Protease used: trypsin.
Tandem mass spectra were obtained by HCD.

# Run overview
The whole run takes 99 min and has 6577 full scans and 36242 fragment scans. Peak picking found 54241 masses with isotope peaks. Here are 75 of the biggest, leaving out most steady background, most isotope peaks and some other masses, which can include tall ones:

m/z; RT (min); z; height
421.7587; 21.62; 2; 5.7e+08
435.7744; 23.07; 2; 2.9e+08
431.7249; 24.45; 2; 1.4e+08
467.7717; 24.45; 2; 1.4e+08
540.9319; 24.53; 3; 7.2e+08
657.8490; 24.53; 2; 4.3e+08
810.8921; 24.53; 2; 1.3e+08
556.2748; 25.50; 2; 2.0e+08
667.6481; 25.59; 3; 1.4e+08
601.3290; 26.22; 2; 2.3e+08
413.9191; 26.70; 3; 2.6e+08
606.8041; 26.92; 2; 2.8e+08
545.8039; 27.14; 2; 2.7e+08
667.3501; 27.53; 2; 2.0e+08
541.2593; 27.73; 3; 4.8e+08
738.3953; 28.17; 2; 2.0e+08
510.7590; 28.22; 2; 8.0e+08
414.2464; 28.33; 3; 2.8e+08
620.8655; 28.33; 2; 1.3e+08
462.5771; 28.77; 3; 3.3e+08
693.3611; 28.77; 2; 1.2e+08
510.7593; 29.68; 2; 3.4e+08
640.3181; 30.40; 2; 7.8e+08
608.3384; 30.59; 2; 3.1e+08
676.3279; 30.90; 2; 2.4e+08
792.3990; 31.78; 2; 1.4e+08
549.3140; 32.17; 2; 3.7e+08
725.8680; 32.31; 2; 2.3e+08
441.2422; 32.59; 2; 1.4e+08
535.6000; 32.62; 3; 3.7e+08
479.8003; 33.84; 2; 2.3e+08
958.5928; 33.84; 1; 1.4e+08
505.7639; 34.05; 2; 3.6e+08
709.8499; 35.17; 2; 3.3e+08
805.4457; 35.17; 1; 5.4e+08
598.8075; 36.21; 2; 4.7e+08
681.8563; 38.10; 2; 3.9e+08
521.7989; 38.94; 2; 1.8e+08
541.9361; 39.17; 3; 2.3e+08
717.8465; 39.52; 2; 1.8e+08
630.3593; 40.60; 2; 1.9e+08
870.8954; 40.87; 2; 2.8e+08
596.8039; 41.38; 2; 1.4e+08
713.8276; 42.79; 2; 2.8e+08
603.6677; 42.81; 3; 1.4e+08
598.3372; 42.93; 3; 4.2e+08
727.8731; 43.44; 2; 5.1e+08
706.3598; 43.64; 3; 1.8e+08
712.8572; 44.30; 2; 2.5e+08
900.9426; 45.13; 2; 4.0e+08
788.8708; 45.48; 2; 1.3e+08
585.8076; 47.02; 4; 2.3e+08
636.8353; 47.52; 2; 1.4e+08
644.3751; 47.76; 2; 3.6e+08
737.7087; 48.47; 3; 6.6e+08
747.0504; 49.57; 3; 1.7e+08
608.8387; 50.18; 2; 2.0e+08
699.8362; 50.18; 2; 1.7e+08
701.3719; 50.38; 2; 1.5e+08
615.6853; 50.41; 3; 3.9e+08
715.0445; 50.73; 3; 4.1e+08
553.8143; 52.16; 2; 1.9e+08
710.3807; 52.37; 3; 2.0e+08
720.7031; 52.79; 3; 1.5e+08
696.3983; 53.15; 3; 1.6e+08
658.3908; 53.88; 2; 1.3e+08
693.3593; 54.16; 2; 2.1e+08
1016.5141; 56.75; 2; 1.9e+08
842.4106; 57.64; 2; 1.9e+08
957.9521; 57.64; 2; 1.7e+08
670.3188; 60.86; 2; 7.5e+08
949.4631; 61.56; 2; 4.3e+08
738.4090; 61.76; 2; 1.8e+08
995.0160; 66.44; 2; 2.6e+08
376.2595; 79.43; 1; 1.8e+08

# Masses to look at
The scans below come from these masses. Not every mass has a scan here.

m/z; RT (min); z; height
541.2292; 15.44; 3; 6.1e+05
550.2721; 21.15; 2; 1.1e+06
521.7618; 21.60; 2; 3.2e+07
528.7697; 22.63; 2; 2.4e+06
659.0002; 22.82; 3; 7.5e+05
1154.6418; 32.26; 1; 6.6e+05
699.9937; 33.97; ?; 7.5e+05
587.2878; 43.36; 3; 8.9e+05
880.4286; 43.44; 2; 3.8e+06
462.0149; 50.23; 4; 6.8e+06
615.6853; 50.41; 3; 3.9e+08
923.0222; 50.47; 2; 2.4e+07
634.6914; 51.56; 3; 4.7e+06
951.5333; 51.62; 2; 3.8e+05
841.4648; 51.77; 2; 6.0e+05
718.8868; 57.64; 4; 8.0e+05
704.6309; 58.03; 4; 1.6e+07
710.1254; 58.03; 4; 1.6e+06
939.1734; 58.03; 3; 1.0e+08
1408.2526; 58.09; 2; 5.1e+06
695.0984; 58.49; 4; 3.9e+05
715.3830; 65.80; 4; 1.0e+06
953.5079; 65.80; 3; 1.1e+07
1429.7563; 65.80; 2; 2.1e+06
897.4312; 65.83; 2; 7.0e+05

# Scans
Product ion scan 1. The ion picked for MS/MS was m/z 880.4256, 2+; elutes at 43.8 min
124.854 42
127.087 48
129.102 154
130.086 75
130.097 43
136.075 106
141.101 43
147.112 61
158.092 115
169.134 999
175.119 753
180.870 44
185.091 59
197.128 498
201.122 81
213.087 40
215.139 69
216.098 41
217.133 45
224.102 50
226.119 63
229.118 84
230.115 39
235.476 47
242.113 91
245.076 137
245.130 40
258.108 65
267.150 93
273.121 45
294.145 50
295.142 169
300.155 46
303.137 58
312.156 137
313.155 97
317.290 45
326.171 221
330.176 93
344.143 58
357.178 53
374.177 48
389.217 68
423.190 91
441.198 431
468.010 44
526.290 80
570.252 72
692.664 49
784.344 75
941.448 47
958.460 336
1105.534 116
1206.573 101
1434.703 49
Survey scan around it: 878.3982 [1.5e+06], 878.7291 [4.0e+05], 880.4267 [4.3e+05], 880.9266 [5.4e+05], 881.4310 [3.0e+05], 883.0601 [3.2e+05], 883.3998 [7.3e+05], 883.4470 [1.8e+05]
Best candidate: PVEDLTFPGSAQEVDR
Conf.: 99%
Interpreted peaks: 158.09: y1-NH3, 169.13: a2, 175.12: y1, 197.13: b2, 201.12: int. VE-CO, 215.14: int. LT, 216.10: int. GSA, 217.13: int. FP-CO, 224.10: int. PGS-H2O, 229.12: int. VE, 230.12: int. QE-CO, 242.11: int. PGS, 245.08: int. ED, 245.13: int. FP, 258.11: int. QE, 273.12: y2-NH3, 326.17: b3, 344.14: int. VED, 357.18: int. QEV, 389.22: y3, 423.19: b4-H2O, 441.20: b4, 570.25: int. PGSAQE, 958.46: y9, 1105.53: y10, 1206.57: y11, 1434.70: y13

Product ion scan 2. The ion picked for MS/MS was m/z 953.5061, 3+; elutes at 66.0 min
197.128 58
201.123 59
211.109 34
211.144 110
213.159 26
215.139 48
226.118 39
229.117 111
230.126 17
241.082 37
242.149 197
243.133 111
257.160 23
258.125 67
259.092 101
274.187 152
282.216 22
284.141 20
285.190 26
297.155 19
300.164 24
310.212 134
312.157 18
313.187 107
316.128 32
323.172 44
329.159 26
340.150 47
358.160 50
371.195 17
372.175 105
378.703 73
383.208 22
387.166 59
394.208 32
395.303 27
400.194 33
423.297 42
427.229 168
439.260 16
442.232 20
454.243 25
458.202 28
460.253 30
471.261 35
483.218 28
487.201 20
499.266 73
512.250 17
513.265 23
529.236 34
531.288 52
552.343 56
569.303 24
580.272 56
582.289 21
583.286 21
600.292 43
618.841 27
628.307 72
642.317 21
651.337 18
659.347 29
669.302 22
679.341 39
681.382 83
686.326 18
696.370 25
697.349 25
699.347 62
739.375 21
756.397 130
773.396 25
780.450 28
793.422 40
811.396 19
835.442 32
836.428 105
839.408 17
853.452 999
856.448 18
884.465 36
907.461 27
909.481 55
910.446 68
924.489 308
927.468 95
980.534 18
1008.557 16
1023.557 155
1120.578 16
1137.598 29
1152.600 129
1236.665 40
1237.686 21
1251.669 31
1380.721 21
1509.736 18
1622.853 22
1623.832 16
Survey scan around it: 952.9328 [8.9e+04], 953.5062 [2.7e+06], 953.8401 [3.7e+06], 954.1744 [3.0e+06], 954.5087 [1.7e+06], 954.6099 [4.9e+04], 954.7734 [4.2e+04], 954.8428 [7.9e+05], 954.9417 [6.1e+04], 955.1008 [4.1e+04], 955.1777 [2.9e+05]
Best candidate: AAVAWEAGK[Carbamyl]PLVIEEVEVAPPQAGEVR
Conf.: 90%
Interpreted peaks: 201.12: int. EV-CO, 211.11: int. EV-H2O, 211.14: int. PL, 213.16: int. LV, 215.14: int. IE-CO, 226.12: int. PQ, 229.12: int. EV, 230.13: int. AW-CO, 241.08: int. EE-H2O, 242.15: b3, 243.13: int. IE, 257.16: y2-NH3, 258.13: int. AW, 259.09: int. EE, 274.19: y2, 285.19: a4, 297.16: int. PQA, 300.16: int. AGK[Carbamyl], 310.21: int. PLV, 313.19: b4, 316.13: int. WE, 323.17: int. PPQ, 340.15: int. EEV-H2O, 358.16: int. EEV, 372.18: int. IEE, 378.70: y7++, 387.17: int. AWE, 394.21: int. APPQ, 423.30: int. PLVI, 427.23: y8++, 458.20: int. AWEA, 460.25: y4, 483.22: int. PQAGE, 487.20: int. EEVE, 499.27: b5, 531.29: y5, 569.30: b11++, 580.27: int. PPQAGE, 582.29: int. PQAGEV, 618.84: b12++, 628.31: b6, 642.32: y6-NH3, 659.35: y6, 681.38: int. PLVIEE, 699.35: b7, 739.38: y7-NH3, 756.40: y7, 835.44: y8-H2O, 836.43: y8-NH3, 853.45: y8, 907.46: y9-NH3, 909.48: b17-H2O++, 910.45: b9-NH3, 924.49: y9, 927.47: b9, 1023.56: y10, 1120.58: b11-NH3, 1137.60: b11, 1152.60: y11, 1236.67: b12, 1251.67: y12, 1380.72: y13

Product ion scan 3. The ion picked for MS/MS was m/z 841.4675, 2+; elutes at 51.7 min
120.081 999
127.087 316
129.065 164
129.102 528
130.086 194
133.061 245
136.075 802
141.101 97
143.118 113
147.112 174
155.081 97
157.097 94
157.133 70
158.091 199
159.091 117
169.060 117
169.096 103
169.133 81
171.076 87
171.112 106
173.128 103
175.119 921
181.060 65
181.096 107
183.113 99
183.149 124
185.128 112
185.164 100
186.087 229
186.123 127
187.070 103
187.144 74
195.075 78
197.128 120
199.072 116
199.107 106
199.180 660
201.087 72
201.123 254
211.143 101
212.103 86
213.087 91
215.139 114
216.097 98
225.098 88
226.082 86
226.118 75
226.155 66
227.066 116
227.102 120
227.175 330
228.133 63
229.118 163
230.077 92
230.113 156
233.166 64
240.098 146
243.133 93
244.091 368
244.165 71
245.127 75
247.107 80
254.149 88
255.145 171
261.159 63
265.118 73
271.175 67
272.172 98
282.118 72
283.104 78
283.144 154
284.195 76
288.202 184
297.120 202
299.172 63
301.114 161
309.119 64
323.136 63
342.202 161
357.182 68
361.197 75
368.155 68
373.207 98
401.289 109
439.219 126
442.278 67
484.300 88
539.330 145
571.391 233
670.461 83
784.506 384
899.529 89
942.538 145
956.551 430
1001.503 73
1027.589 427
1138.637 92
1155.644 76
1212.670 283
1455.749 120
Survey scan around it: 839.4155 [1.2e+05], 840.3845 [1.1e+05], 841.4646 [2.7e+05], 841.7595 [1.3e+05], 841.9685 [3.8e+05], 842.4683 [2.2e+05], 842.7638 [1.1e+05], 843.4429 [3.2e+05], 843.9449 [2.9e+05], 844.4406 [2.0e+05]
Best candidate: ILDQGQAGDNVGLLLR
Conf.: 99%
Interpreted peaks: 158.09: y1-NH3, 175.12: y1, 199.18: a2, 227.18: b2, 244.09: int. AGD, 271.18: y2-NH3, 284.20: int. GLL, 288.20: y2, 301.11: int. DQG, 342.20: b3, 401.29: y3, 571.39: y5, 670.46: y6, 784.51: y7, 899.53: y8, 956.55: y9, 1027.59: y10, 1155.64: y11, 1212.67: y12, 1455.75: y14

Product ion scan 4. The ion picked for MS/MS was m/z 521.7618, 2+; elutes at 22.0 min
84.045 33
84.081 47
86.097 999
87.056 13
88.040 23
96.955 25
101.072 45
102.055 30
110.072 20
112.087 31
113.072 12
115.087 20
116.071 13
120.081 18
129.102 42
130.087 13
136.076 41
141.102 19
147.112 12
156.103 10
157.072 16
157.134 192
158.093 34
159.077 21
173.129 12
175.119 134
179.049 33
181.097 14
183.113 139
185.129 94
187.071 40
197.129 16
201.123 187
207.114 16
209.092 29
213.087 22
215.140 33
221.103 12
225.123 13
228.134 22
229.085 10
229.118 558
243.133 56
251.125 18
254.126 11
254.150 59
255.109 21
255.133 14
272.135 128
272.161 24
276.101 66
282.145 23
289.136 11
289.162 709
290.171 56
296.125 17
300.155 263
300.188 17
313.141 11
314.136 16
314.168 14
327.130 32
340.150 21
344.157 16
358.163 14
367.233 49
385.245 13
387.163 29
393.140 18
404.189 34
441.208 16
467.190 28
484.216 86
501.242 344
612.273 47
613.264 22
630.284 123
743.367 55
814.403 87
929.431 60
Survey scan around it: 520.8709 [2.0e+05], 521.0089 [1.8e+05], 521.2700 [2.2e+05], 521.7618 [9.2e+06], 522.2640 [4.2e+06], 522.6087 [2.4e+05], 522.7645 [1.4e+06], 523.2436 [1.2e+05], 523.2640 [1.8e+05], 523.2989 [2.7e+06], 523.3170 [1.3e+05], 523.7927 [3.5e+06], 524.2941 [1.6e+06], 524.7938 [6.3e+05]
Best candidate: LDALEPDNR
Conf.: 99%
Interpreted peaks: 84.05: immonium E-H2O, 86.10: immonium L/I, 87.06: immonium N, 88.04: immonium D, 102.06: immonium E, 112.09: immonium R-NH3, 157.13: int. AL-CO, 158.09: y1-NH3, 159.08: int. DA-CO, 175.12: y1, 185.13: int. AL, 187.07: int. DA, 201.12: a2, 213.09: int. PD, 215.14: int. LE-CO, 225.12: int. LE-H2O, 229.12: b2, 243.13: int. LE, 251.13: y4++, 272.14: y2-NH3, 272.16: a3, 282.15: b3-H2O, 289.16: y2, 300.16: b3, 314.17: int. ALE, 327.13: int. PDN, 387.16: y3-NH3, 404.19: y3, 484.22: y4-NH3, 501.24: y4, 612.27: y5-H2O, 630.28: y5, 743.37: y6, 814.40: y7, 929.43: y8

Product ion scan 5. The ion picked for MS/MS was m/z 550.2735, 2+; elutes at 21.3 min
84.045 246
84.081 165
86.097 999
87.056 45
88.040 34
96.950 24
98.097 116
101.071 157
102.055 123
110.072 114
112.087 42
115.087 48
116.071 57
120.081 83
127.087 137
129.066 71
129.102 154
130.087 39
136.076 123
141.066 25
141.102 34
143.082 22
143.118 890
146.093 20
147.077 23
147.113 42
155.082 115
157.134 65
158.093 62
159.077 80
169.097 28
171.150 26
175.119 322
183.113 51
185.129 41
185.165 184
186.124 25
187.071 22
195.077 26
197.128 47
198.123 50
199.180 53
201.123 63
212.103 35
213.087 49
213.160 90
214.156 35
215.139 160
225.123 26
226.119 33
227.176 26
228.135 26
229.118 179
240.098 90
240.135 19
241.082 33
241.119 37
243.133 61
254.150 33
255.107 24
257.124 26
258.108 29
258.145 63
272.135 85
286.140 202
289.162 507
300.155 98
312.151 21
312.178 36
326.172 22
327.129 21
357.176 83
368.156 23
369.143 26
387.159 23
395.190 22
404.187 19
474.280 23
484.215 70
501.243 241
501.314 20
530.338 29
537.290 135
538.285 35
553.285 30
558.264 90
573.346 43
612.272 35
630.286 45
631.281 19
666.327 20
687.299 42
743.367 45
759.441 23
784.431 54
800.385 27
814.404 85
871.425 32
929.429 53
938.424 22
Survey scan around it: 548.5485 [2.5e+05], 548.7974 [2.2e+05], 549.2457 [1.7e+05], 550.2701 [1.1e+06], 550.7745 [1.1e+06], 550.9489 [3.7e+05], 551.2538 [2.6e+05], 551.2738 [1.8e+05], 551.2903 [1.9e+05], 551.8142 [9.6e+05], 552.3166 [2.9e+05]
Against scan 4, the neutral mass is about 57.02 Da heavier. Recurring here: scan 4's y1, y2, y3, y4, y5, y6, y7 and y8. Moved by the same mass: scan 4's b2 to 286.14, b3 to 357.18.
Best candidate: [Carbamidomethyl]-LDALEPDNR
Conf.: 85%
Interpreted peaks: 84.05: immonium E-H2O, 86.10: immonium L/I, 87.06: immonium N, 88.04: immonium D, 102.06: immonium E, 112.09: immonium R-NH3, 143.12: a1, 157.13: int. AL-CO, 158.09: y1-NH3, 159.08: int. DA-CO, 175.12: y1, 185.13: int. AL, 187.07: int. DA, 213.09: int. PD, 215.14: int. LE-CO, 225.12: int. LE-H2O, 243.13: int. LE, 258.15: a2, 272.14: y2-NH3, 286.14: b2, 289.16: y2, 300.16: int. DAL, 327.13: int. PDN, 357.18: b3, 387.16: y3-NH3, 404.19: y3, 484.22: y4-NH3, 501.24: y4, 612.27: y5-H2O, 630.29: y5, 743.37: y6, 814.40: y7, 929.43: y8

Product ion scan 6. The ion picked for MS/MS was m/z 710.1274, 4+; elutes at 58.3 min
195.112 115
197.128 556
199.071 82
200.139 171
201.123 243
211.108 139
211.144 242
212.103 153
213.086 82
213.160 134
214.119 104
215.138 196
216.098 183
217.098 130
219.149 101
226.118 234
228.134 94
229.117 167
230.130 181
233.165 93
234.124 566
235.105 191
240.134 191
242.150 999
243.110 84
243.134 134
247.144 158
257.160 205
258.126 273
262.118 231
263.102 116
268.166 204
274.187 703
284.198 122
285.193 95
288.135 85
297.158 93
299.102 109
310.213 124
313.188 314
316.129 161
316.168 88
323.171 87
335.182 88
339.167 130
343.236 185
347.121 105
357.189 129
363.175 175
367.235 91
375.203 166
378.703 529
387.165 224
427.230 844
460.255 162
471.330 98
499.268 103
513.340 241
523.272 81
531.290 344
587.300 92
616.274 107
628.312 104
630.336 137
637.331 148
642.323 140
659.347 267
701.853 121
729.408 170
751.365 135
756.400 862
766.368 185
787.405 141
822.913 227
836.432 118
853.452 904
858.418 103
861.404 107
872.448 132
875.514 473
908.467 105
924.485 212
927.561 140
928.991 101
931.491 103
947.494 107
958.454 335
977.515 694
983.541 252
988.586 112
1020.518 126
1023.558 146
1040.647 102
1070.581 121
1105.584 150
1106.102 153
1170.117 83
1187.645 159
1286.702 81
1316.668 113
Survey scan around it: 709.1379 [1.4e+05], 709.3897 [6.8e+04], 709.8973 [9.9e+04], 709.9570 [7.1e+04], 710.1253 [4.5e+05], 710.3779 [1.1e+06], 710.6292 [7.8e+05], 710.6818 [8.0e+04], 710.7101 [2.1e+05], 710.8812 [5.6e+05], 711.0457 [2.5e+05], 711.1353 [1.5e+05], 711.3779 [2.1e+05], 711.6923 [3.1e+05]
Relative to scan 2, the neutral mass is about 21.02 Da lighter. Recurring here: that scan's y5, y6, y7, y7++, y8, y8++, y9 and y10.
Best candidate: AAVAWEAGKPLVIEEVEVAPPQAGEVR with a sodium ion in place of a proton (+21.982 Da); the site is not settled
Conf.: 90%
Interpreted peaks: 195.11: int. PP, 201.12: int. EV-CO, 211.11: int. EV-H2O, 211.14: int. PL, 213.16: int. LV, 215.14: int. IE-CO, 226.12: int. PQ, 229.12: int. EV, 230.13: int. AW-CO, 242.15: b3, 243.13: int. IE, 257.16: y2-NH3, 258.13: int. AW, 268.17: int. VAP, 274.19: y2, 285.19: a4, 288.14: int. WE-CO, 297.16: int. PQA, 310.21: int. PLV, 313.19: b4, 316.13: int. WE, 323.17: int. PPQ, 357.19: int. VAW, 378.70: y7++, 387.17: int. AWE, 427.23: y8++, 460.26: y4, 499.27: b5, 531.29: y5, 628.31: b6, 637.33: y12++, 642.32: y6-NH3, 659.35: y6, 701.85: y13++, 756.40: y7, 766.37: y14++, 822.91: y15++, 836.43: y8-NH3, 853.45: y8, 872.45: y16++, 924.49: y9, 928.99: y17++, 977.52: y18++, 1023.56: y10, 1105.58: y21++, 1170.12: y22++

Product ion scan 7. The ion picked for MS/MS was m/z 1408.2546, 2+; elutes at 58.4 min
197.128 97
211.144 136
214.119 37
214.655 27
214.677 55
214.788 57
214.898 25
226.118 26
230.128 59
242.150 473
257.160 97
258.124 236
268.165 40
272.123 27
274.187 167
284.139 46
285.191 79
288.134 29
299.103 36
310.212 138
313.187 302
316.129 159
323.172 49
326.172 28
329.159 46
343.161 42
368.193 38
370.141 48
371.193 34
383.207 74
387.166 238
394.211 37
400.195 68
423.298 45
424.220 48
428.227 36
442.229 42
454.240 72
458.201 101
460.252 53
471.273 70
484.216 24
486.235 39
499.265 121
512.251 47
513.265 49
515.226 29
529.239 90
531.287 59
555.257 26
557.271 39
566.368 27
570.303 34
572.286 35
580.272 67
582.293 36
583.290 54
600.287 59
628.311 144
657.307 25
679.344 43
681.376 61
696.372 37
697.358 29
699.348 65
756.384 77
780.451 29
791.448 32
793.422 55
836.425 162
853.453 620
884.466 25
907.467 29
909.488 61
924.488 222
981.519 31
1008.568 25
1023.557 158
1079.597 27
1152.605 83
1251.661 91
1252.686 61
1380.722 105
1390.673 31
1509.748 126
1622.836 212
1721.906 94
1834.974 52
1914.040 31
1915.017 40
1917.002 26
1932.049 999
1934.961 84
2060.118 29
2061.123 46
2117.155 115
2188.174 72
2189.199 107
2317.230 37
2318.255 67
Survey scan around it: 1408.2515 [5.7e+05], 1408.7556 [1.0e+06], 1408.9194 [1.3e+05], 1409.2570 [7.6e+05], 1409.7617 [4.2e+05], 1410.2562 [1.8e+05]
Against scan 6, the neutral mass is about 21.99 Da lighter. The peaks in common include scan 6's b5, b6, y2, y4, y5, y8, y9 and y10.
Best candidate: AAVAWEAGKPLVIEEVEVAPPQAGEVR
Conf.: 99%
Interpreted peaks: 211.14: int. PL, 226.12: int. PQ, 230.13: int. AW-CO, 242.15: b3, 257.16: y2-NH3, 258.12: int. AW, 268.17: int. VAP, 274.19: y2, 285.19: a4, 288.13: int. WE-CO, 310.21: int. PLV, 313.19: b4, 316.13: int. WE, 323.17: int. PPQ, 387.17: int. AWE, 394.21: int. APPQ, 423.30: int. PLVI, 428.23: int. AVAW, 458.20: int. AWEA, 460.25: y4, 471.27: a5, 486.24: int. VAWE, 499.27: b5, 531.29: y5, 580.27: int. PPQAGE, 628.31: b6, 681.38: int. PLVIEE, 699.35: b7, 836.43: y8-NH3, 853.45: y8, 884.47: b9, 907.47: y9-NH3, 909.49: y17-NH3++, 924.49: y9, 981.52: b10, 1023.56: y10, 1152.61: y11, 1251.66: y12, 1380.72: y13, 1509.75: y14, 1622.84: y15, 1721.91: y16, 1834.97: y17, 1914.04: y18-H2O, 1915.02: y18-NH3, 1932.05: y18, 2060.12: b20, 2061.12: b20 iso1, 2117.16: y20, 2188.17: y21, 2317.23: y22

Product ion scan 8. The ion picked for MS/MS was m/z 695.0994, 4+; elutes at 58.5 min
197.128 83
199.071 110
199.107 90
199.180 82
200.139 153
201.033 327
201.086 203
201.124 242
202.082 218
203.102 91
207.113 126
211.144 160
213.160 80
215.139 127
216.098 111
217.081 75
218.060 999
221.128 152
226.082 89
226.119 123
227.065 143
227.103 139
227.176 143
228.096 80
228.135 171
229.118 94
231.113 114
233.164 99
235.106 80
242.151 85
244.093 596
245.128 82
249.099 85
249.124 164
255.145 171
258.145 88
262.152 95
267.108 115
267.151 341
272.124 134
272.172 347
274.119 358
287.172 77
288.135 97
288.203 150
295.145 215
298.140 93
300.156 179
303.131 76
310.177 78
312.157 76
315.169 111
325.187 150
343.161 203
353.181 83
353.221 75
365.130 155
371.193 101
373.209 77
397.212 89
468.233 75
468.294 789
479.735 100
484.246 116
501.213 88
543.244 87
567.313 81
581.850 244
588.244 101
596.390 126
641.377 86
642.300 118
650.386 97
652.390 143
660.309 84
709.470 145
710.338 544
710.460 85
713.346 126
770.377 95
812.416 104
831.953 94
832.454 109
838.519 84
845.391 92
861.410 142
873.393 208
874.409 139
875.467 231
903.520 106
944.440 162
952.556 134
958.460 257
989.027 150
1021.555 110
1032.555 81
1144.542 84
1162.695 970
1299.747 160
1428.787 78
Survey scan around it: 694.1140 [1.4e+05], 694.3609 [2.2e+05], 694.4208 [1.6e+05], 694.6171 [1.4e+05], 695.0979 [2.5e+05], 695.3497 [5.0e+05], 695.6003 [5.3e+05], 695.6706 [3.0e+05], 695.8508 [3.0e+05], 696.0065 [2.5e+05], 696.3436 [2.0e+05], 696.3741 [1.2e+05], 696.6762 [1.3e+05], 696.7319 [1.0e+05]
Best candidate: GC[Carbamidomethyl]FFTTSGGLSSFEHPLNELKPVPR
Conf.: 99%
Interpreted peaks: 202.08: int. SGG, 218.06: b2, 228.14: int. GGL, 255.15: y2-NH3, 258.15: int. GLS, 272.17: y2, 303.13: int. TSGG, 315.17: int. SGGL, 325.19: int. PLN, 365.13: b3, 468.29: y4, 501.21: int. SFEH, 567.31: int. PLNEL, 581.85: y10++, 596.39: y5, 641.38: y11-H2O++, 650.39: y11++, 709.47: y6, 831.95: y14++, 832.45: y14++ iso1, 838.52: y7, 875.47: y15++, 952.56: y8, 989.03: y18++, 1032.56: y19++, 1162.70: y10, 1299.75: y11, 1428.79: y12

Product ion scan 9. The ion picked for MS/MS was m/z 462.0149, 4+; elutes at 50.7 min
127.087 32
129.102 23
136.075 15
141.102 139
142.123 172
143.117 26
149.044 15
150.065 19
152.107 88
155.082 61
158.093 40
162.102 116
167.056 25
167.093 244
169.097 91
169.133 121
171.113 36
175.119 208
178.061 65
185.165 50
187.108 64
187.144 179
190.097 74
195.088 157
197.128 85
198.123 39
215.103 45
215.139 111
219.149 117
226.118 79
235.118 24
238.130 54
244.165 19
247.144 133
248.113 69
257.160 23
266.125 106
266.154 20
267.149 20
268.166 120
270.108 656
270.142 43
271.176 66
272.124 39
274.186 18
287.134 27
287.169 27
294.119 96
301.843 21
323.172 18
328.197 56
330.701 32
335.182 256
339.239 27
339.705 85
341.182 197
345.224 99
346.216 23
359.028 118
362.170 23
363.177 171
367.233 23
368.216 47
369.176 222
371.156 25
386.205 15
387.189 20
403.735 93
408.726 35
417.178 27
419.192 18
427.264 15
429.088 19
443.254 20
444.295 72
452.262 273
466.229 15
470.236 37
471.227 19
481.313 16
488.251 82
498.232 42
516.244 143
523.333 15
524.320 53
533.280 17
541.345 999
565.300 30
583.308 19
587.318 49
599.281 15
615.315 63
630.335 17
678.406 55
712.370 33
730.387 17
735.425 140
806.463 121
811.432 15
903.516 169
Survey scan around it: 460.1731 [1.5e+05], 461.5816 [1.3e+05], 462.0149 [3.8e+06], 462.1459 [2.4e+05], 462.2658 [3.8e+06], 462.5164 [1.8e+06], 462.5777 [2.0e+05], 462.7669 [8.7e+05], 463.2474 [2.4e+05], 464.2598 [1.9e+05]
Best candidate: LTPGDVFVIPAGHPVAVR
Conf.: 99%
Interpreted peaks: 158.09: y1-NH3, 175.12: y1, 187.14: a2, 197.13: b2-H2O, 215.14: b2, 226.12: int. PAG, 257.16: y2-NH3, 266.13: int. AGH, 268.17: int. PVA, 270.11: int. PGD, 271.18: y5++, 272.12: int. GDV, 274.19: y2, 301.84: y9+++, 328.20: y3-NH3, 339.71: y6++, 345.22: y3, 362.17: int. DVF, 363.18: int. PAGH, 367.23: int. PVAV, 368.22: y7++, 369.18: int. PGDV, 371.16: int. TPGD, 403.74: y8++, 419.19: int. GDVF, 427.26: y4-NH3, 444.30: y4, 452.26: y9++, 466.23: b5-H2O, 516.24: int. PGDVF, 524.32: y5-NH3, 541.35: y5, 565.30: b6-H2O, 583.31: b6, 615.32: int. PGDVFV, 678.41: y6, 712.37: b7-H2O, 735.43: y7, 806.46: y8, 811.43: b8-H2O, 903.52: y9

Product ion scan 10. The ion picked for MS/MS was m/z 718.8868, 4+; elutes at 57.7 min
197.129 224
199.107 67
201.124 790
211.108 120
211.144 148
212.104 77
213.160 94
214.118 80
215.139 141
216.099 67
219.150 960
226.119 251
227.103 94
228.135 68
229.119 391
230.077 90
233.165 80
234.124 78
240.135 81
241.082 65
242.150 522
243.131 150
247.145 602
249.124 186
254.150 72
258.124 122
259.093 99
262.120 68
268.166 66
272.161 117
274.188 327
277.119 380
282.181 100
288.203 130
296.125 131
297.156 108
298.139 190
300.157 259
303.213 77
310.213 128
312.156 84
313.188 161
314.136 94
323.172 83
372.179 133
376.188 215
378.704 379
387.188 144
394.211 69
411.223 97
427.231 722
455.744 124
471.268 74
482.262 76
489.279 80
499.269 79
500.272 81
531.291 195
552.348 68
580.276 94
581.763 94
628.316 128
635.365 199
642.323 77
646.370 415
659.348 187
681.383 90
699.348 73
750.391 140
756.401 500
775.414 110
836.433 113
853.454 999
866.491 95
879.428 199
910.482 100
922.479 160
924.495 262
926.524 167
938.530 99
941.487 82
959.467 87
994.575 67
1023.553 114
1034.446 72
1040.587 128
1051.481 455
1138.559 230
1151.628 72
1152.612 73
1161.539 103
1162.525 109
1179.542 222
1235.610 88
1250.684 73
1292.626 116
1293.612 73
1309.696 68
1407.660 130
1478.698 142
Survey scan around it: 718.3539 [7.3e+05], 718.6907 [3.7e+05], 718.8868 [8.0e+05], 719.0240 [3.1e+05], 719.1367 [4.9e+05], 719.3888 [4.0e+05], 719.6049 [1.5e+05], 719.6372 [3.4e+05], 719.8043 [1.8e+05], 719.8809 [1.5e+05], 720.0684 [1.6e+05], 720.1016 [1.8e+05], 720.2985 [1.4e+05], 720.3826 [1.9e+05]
Relative to scan 7, the neutral mass is about 57.02 Da heavier. Shared peaks include that scan's b6, b7, y2, y5, y8, y9, y10 and y11. Moved by the same mass: scan 7's b9 to 941.49.
Best candidate: AAVAWEAGK[Carbamidomethyl]PLVIEEVEVAPPQAGEVR
Conf.: 70%
Interpreted peaks: 242.15: b3, 268.17: int. VAP, 274.19: y2, 297.16: int. PQA, 300.16: int. EVA, 310.21: int. PLV, 313.19: b4, 323.17: int. PPQ, 372.18: int. IEE, 378.70: y7++, 394.21: int. APPQ, 427.23: y8++, 499.27: b5, 531.29: y5, 580.28: int. PPQAGE, 628.32: b6, 642.32: y6-NH3, 659.35: y6, 681.38: int. PLVIEE, 699.35: b7, 756.40: y7, 836.43: y8-NH3, 853.45: y8, 924.50: y9, 941.49: b9, 1023.55: y10, 1151.63: b11, 1152.61: y11, 1250.68: b12

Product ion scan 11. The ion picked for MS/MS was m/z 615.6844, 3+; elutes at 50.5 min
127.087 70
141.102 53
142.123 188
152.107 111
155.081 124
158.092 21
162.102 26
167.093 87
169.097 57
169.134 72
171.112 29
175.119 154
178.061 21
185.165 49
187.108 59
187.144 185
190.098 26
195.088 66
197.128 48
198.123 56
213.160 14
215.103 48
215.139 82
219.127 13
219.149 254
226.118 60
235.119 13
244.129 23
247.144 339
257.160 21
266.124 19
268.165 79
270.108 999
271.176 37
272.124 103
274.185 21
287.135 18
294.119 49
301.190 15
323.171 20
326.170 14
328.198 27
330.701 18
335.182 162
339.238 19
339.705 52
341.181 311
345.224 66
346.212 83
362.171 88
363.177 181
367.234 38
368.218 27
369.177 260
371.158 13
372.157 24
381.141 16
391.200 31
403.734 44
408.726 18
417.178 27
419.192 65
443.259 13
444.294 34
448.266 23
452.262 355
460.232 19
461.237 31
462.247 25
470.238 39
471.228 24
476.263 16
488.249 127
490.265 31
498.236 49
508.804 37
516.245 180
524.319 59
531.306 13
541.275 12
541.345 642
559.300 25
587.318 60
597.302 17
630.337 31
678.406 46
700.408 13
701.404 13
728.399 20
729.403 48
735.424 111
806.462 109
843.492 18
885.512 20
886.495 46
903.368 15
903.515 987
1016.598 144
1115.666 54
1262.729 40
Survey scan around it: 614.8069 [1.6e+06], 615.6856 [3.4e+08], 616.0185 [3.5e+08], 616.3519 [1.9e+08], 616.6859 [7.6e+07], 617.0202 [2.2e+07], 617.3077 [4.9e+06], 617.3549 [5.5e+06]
The same neutral mass as scan 9, at another charge and at about the same time. The peaks in common include that scan's y6, y6++, y7, y7++, y8, y8++, y9 and y9++.
Best candidate: LTPGDVFVIPAGHPVAVR
Conf.: 99%
Interpreted peaks: 158.09: y1-NH3, 175.12: y1, 187.14: a2, 197.13: b2-H2O, 215.14: b2, 226.12: int. PAG, 257.16: y2-NH3, 266.12: int. AGH, 268.17: int. PVA, 270.11: int. PGD, 271.18: y5++, 272.12: int. GDV, 274.19: y2, 328.20: y3-NH3, 339.71: y6++, 345.22: y3, 346.21: int. VFV, 362.17: int. DVF, 363.18: int. PAGH, 367.23: int. PVAV, 368.22: y7++, 369.18: int. PGDV, 371.16: int. TPGD, 403.73: y8++, 419.19: int. GDVF, 444.29: y4, 452.26: y9++, 460.23: int. PAGHP, 461.24: int. DVFV, 508.80: y10++, 516.25: int. PGDVF, 524.32: y5-NH3, 541.35: y5, 559.30: int. PAGHPV, 678.41: y6, 735.42: y7, 806.46: y8, 886.50: y9-NH3, 903.52: y9, 1016.60: y10, 1115.67: y11, 1262.73: y12

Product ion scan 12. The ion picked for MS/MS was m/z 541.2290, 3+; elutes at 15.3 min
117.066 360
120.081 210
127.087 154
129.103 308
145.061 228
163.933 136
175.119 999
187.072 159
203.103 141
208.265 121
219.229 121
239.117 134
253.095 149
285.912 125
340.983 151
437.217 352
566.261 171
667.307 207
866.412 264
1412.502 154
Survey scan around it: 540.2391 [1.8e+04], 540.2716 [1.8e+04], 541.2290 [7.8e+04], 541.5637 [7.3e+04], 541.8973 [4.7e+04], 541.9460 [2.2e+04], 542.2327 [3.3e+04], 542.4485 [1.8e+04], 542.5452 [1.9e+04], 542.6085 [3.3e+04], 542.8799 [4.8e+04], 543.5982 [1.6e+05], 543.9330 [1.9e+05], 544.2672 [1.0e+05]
Best candidate: SGEETHDAQTEFDR
Conf.: 90%
Interpreted peaks: 117.07: a2, 120.08: immonium F, 145.06: b2, 175.12: y1, 187.07: int. GE, 239.12: int. TH, 253.10: int. HD, 437.22: y3, 566.26: y4, 667.31: y5, 866.41: y7

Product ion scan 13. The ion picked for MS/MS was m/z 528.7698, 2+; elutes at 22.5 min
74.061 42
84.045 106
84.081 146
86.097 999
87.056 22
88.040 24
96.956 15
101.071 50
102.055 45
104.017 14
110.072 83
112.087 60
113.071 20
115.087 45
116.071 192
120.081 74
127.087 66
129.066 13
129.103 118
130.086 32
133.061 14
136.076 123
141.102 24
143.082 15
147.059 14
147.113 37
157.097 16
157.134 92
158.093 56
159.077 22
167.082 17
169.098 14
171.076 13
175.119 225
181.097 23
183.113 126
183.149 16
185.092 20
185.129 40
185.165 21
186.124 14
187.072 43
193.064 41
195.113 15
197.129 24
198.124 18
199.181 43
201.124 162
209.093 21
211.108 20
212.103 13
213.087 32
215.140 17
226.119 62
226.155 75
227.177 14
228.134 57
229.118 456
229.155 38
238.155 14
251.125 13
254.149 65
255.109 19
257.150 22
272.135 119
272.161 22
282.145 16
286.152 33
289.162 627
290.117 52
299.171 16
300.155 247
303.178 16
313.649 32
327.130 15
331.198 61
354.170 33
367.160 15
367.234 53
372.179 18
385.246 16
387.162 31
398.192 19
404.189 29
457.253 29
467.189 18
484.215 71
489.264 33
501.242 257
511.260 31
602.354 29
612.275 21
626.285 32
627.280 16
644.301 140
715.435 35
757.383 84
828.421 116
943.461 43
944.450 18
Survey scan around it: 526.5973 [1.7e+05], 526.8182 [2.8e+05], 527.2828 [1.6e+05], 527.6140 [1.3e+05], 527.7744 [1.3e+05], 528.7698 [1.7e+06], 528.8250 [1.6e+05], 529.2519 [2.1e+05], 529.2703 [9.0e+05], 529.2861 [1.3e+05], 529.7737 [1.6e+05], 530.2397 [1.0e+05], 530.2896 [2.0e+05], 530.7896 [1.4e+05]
Against scan 4, the neutral mass is about 14.02 Da heavier. The peaks in common include that scan's b2, b3, y1, y2, y3, y4 and y4++. Shifted by that mass: scan 4's y5 to 644.30, y6 to 757.38, y7 to 828.42.
Best candidate: LDALE[Methyl]PDNR
Conf.: 90%
Interpreted peaks: 86.10: immonium L/I, 87.06: immonium N, 88.04: immonium D, 112.09: immonium R-NH3, 157.13: int. AL-CO, 158.09: y1-NH3, 159.08: int. DA-CO, 175.12: y1, 185.09: int. PD-CO, 185.13: int. AL, 187.07: int. DA, 201.12: a2, 211.11: b2-H2O, 213.09: int. PD, 229.12: b2, 229.16: int. LE[Methyl]-CO, 251.13: y4++, 257.15: int. LE[Methyl], 272.14: y2-NH3, 272.16: a3, 282.15: b3-H2O, 289.16: y2, 300.16: b3, 313.65: y5-H2O++, 327.13: int. PDN, 387.16: y3-NH3, 404.19: y3, 484.22: y4-NH3, 501.24: y4, 626.29: y5-H2O, 627.28: y5-NH3, 644.30: y5, 757.38: y6, 828.42: y7

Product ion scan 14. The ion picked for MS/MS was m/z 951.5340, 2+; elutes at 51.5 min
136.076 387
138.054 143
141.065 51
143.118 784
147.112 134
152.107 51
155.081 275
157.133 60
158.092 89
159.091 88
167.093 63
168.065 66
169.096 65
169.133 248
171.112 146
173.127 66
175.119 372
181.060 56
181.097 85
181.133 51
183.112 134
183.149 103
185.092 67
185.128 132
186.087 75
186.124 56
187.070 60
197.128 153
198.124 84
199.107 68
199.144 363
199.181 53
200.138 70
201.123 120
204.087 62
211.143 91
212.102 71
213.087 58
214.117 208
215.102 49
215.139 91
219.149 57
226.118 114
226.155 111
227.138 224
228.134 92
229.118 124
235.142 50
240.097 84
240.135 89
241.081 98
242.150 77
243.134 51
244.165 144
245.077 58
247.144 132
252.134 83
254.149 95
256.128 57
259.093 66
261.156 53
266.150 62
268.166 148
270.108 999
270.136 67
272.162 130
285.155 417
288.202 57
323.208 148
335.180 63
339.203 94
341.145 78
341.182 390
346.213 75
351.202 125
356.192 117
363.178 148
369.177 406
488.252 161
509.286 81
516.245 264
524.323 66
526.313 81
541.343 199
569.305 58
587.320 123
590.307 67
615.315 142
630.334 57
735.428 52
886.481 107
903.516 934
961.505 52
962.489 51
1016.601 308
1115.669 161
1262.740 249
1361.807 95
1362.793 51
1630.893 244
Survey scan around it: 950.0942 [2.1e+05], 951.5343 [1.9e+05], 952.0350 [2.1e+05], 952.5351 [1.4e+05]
Relative to scan 11, the neutral mass is about 57.02 Da heavier. Recurring here: scan 11's y1, y5, y7, y9, y10, y11 and y12. Shifted by that mass: that scan's b2 to 272.16.
Best candidate: [Carbamidomethyl]-LTPGDVFVIPAGHPVAVR
Conf.: 90%
Interpreted peaks: 143.12: a1, 158.09: y1-NH3, 171.11: b1, 175.12: y1, 226.12: int. PAG, 244.17: a2, 254.15: b2-H2O, 256.13: int. TPG, 268.17: int. PVA, 270.11: int. PGD, 272.16: b2, 339.20: int. IPAG, 346.21: int. VFV, 351.20: b3-H2O, 363.18: int. PAGH, 369.18: int. PGDV, 516.25: int. PGDVF, 524.32: y5-NH3, 541.34: y5, 615.32: int. PGDVFV, 735.43: y7, 886.48: b8, 903.52: y9, 1016.60: y10, 1115.67: y11, 1262.74: y12, 1361.81: y13, 1630.89: y16

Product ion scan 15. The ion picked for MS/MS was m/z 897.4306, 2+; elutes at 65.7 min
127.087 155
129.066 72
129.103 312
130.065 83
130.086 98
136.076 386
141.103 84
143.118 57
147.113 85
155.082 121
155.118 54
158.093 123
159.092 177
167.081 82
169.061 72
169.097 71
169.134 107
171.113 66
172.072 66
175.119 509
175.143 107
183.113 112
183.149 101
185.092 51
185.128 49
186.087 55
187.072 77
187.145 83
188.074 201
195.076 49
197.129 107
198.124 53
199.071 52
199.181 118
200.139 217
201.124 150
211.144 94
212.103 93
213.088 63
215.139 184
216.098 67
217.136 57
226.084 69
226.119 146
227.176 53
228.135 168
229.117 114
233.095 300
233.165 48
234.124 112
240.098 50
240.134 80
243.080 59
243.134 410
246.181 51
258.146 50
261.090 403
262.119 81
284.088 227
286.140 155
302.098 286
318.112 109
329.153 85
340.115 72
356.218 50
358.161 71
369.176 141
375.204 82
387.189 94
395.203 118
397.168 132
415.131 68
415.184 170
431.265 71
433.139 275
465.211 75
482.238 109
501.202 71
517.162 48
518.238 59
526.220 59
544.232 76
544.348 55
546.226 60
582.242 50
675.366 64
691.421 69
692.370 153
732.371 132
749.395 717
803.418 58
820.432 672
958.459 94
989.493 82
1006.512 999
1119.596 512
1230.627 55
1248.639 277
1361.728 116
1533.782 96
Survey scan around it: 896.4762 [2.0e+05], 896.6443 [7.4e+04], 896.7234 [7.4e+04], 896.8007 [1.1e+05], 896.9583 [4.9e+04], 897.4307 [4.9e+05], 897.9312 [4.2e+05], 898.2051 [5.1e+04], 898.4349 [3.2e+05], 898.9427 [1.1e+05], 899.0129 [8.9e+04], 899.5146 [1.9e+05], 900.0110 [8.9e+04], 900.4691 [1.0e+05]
Best candidate: MEGDLEIWAGPLSGYR
Conf.: 99%
Interpreted peaks: 127.09: int. GP-CO, 129.07: int. AG, 136.08: immonium Y, 155.08: int. GP, 158.09: y1-NH3, 159.09: immonium W, 169.06: int. EG-H2O, 175.12: y1, 183.11: int. LS-H2O, 183.15: int. PL-CO, 187.07: int. EG, 201.12: int. LS, 211.14: int. PL, 215.14: int. LE-CO, 226.12: int. AGP, 229.12: int. DL, 233.10: a2, 240.13: int. LSG-H2O, 243.08: b2-H2O, 243.13: int. LE, 258.15: int. LSG, 261.09: b2, 284.09: int. EGD-H2O, 286.14: int. GDL, 302.10: int. EGD, 318.11: b3, 356.22: int. LEI, 358.16: int. DLE, 395.20: y3, 415.13: b4-H2O, 415.18: int. EGDL, 433.14: b4, 465.21: y4-NH3, 482.24: y4, 546.23: b5, 692.37: y6, 732.37: y7-NH3, 749.40: y7, 820.43: y8, 989.49: y9-NH3, 1006.51: y9, 1119.60: y10, 1230.63: y11-H2O, 1248.64: y11, 1361.73: y12, 1533.78: y14

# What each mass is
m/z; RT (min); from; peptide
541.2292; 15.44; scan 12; SGEETHDAQTEFDR
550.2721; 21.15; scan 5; [Carbamidomethyl]-LDALEPDNR
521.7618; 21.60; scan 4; LDALEPDNR
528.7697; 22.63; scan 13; LDALE[Methyl]PDNR
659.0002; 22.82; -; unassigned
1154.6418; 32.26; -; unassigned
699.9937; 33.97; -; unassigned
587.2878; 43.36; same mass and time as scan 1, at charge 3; PVEDLTFPGSAQEVDR
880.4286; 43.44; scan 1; PVEDLTFPGSAQEVDR
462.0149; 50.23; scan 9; LTPGDVFVIPAGHPVAVR
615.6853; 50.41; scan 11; LTPGDVFVIPAGHPVAVR
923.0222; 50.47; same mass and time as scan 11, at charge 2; LTPGDVFVIPAGHPVAVR
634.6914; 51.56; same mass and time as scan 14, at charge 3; [Carbamidomethyl]-LTPGDVFVIPAGHPVAVR
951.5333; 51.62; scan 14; [Carbamidomethyl]-LTPGDVFVIPAGHPVAVR
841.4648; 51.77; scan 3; ILDQGQAGDNVGLLLR
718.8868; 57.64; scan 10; AAVAWEAGK[Carbamidomethyl]PLVIEEVEVAPPQAGEVR (uncertain)
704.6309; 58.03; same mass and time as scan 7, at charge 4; AAVAWEAGKPLVIEEVEVAPPQAGEVR
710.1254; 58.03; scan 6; AAVAWEAGKPLVIEEVEVAPPQAGEVR and a sodium ion in place of a proton (+21.982 Da), position not fixed by the fragments
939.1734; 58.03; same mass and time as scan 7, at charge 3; AAVAWEAGKPLVIEEVEVAPPQAGEVR
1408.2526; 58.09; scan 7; AAVAWEAGKPLVIEEVEVAPPQAGEVR
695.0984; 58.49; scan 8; GC[Carbamidomethyl]FFTTSGGLSSFEHPLNELKPVPR
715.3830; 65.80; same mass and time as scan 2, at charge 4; AAVAWEAGK[Carbamyl]PLVIEEVEVAPPQAGEVR
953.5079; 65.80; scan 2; AAVAWEAGK[Carbamyl]PLVIEEVEVAPPQAGEVR
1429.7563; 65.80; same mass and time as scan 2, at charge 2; AAVAWEAGK[Carbamyl]PLVIEEVEVAPPQAGEVR
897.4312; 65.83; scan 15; MEGDLEIWAGPLSGYR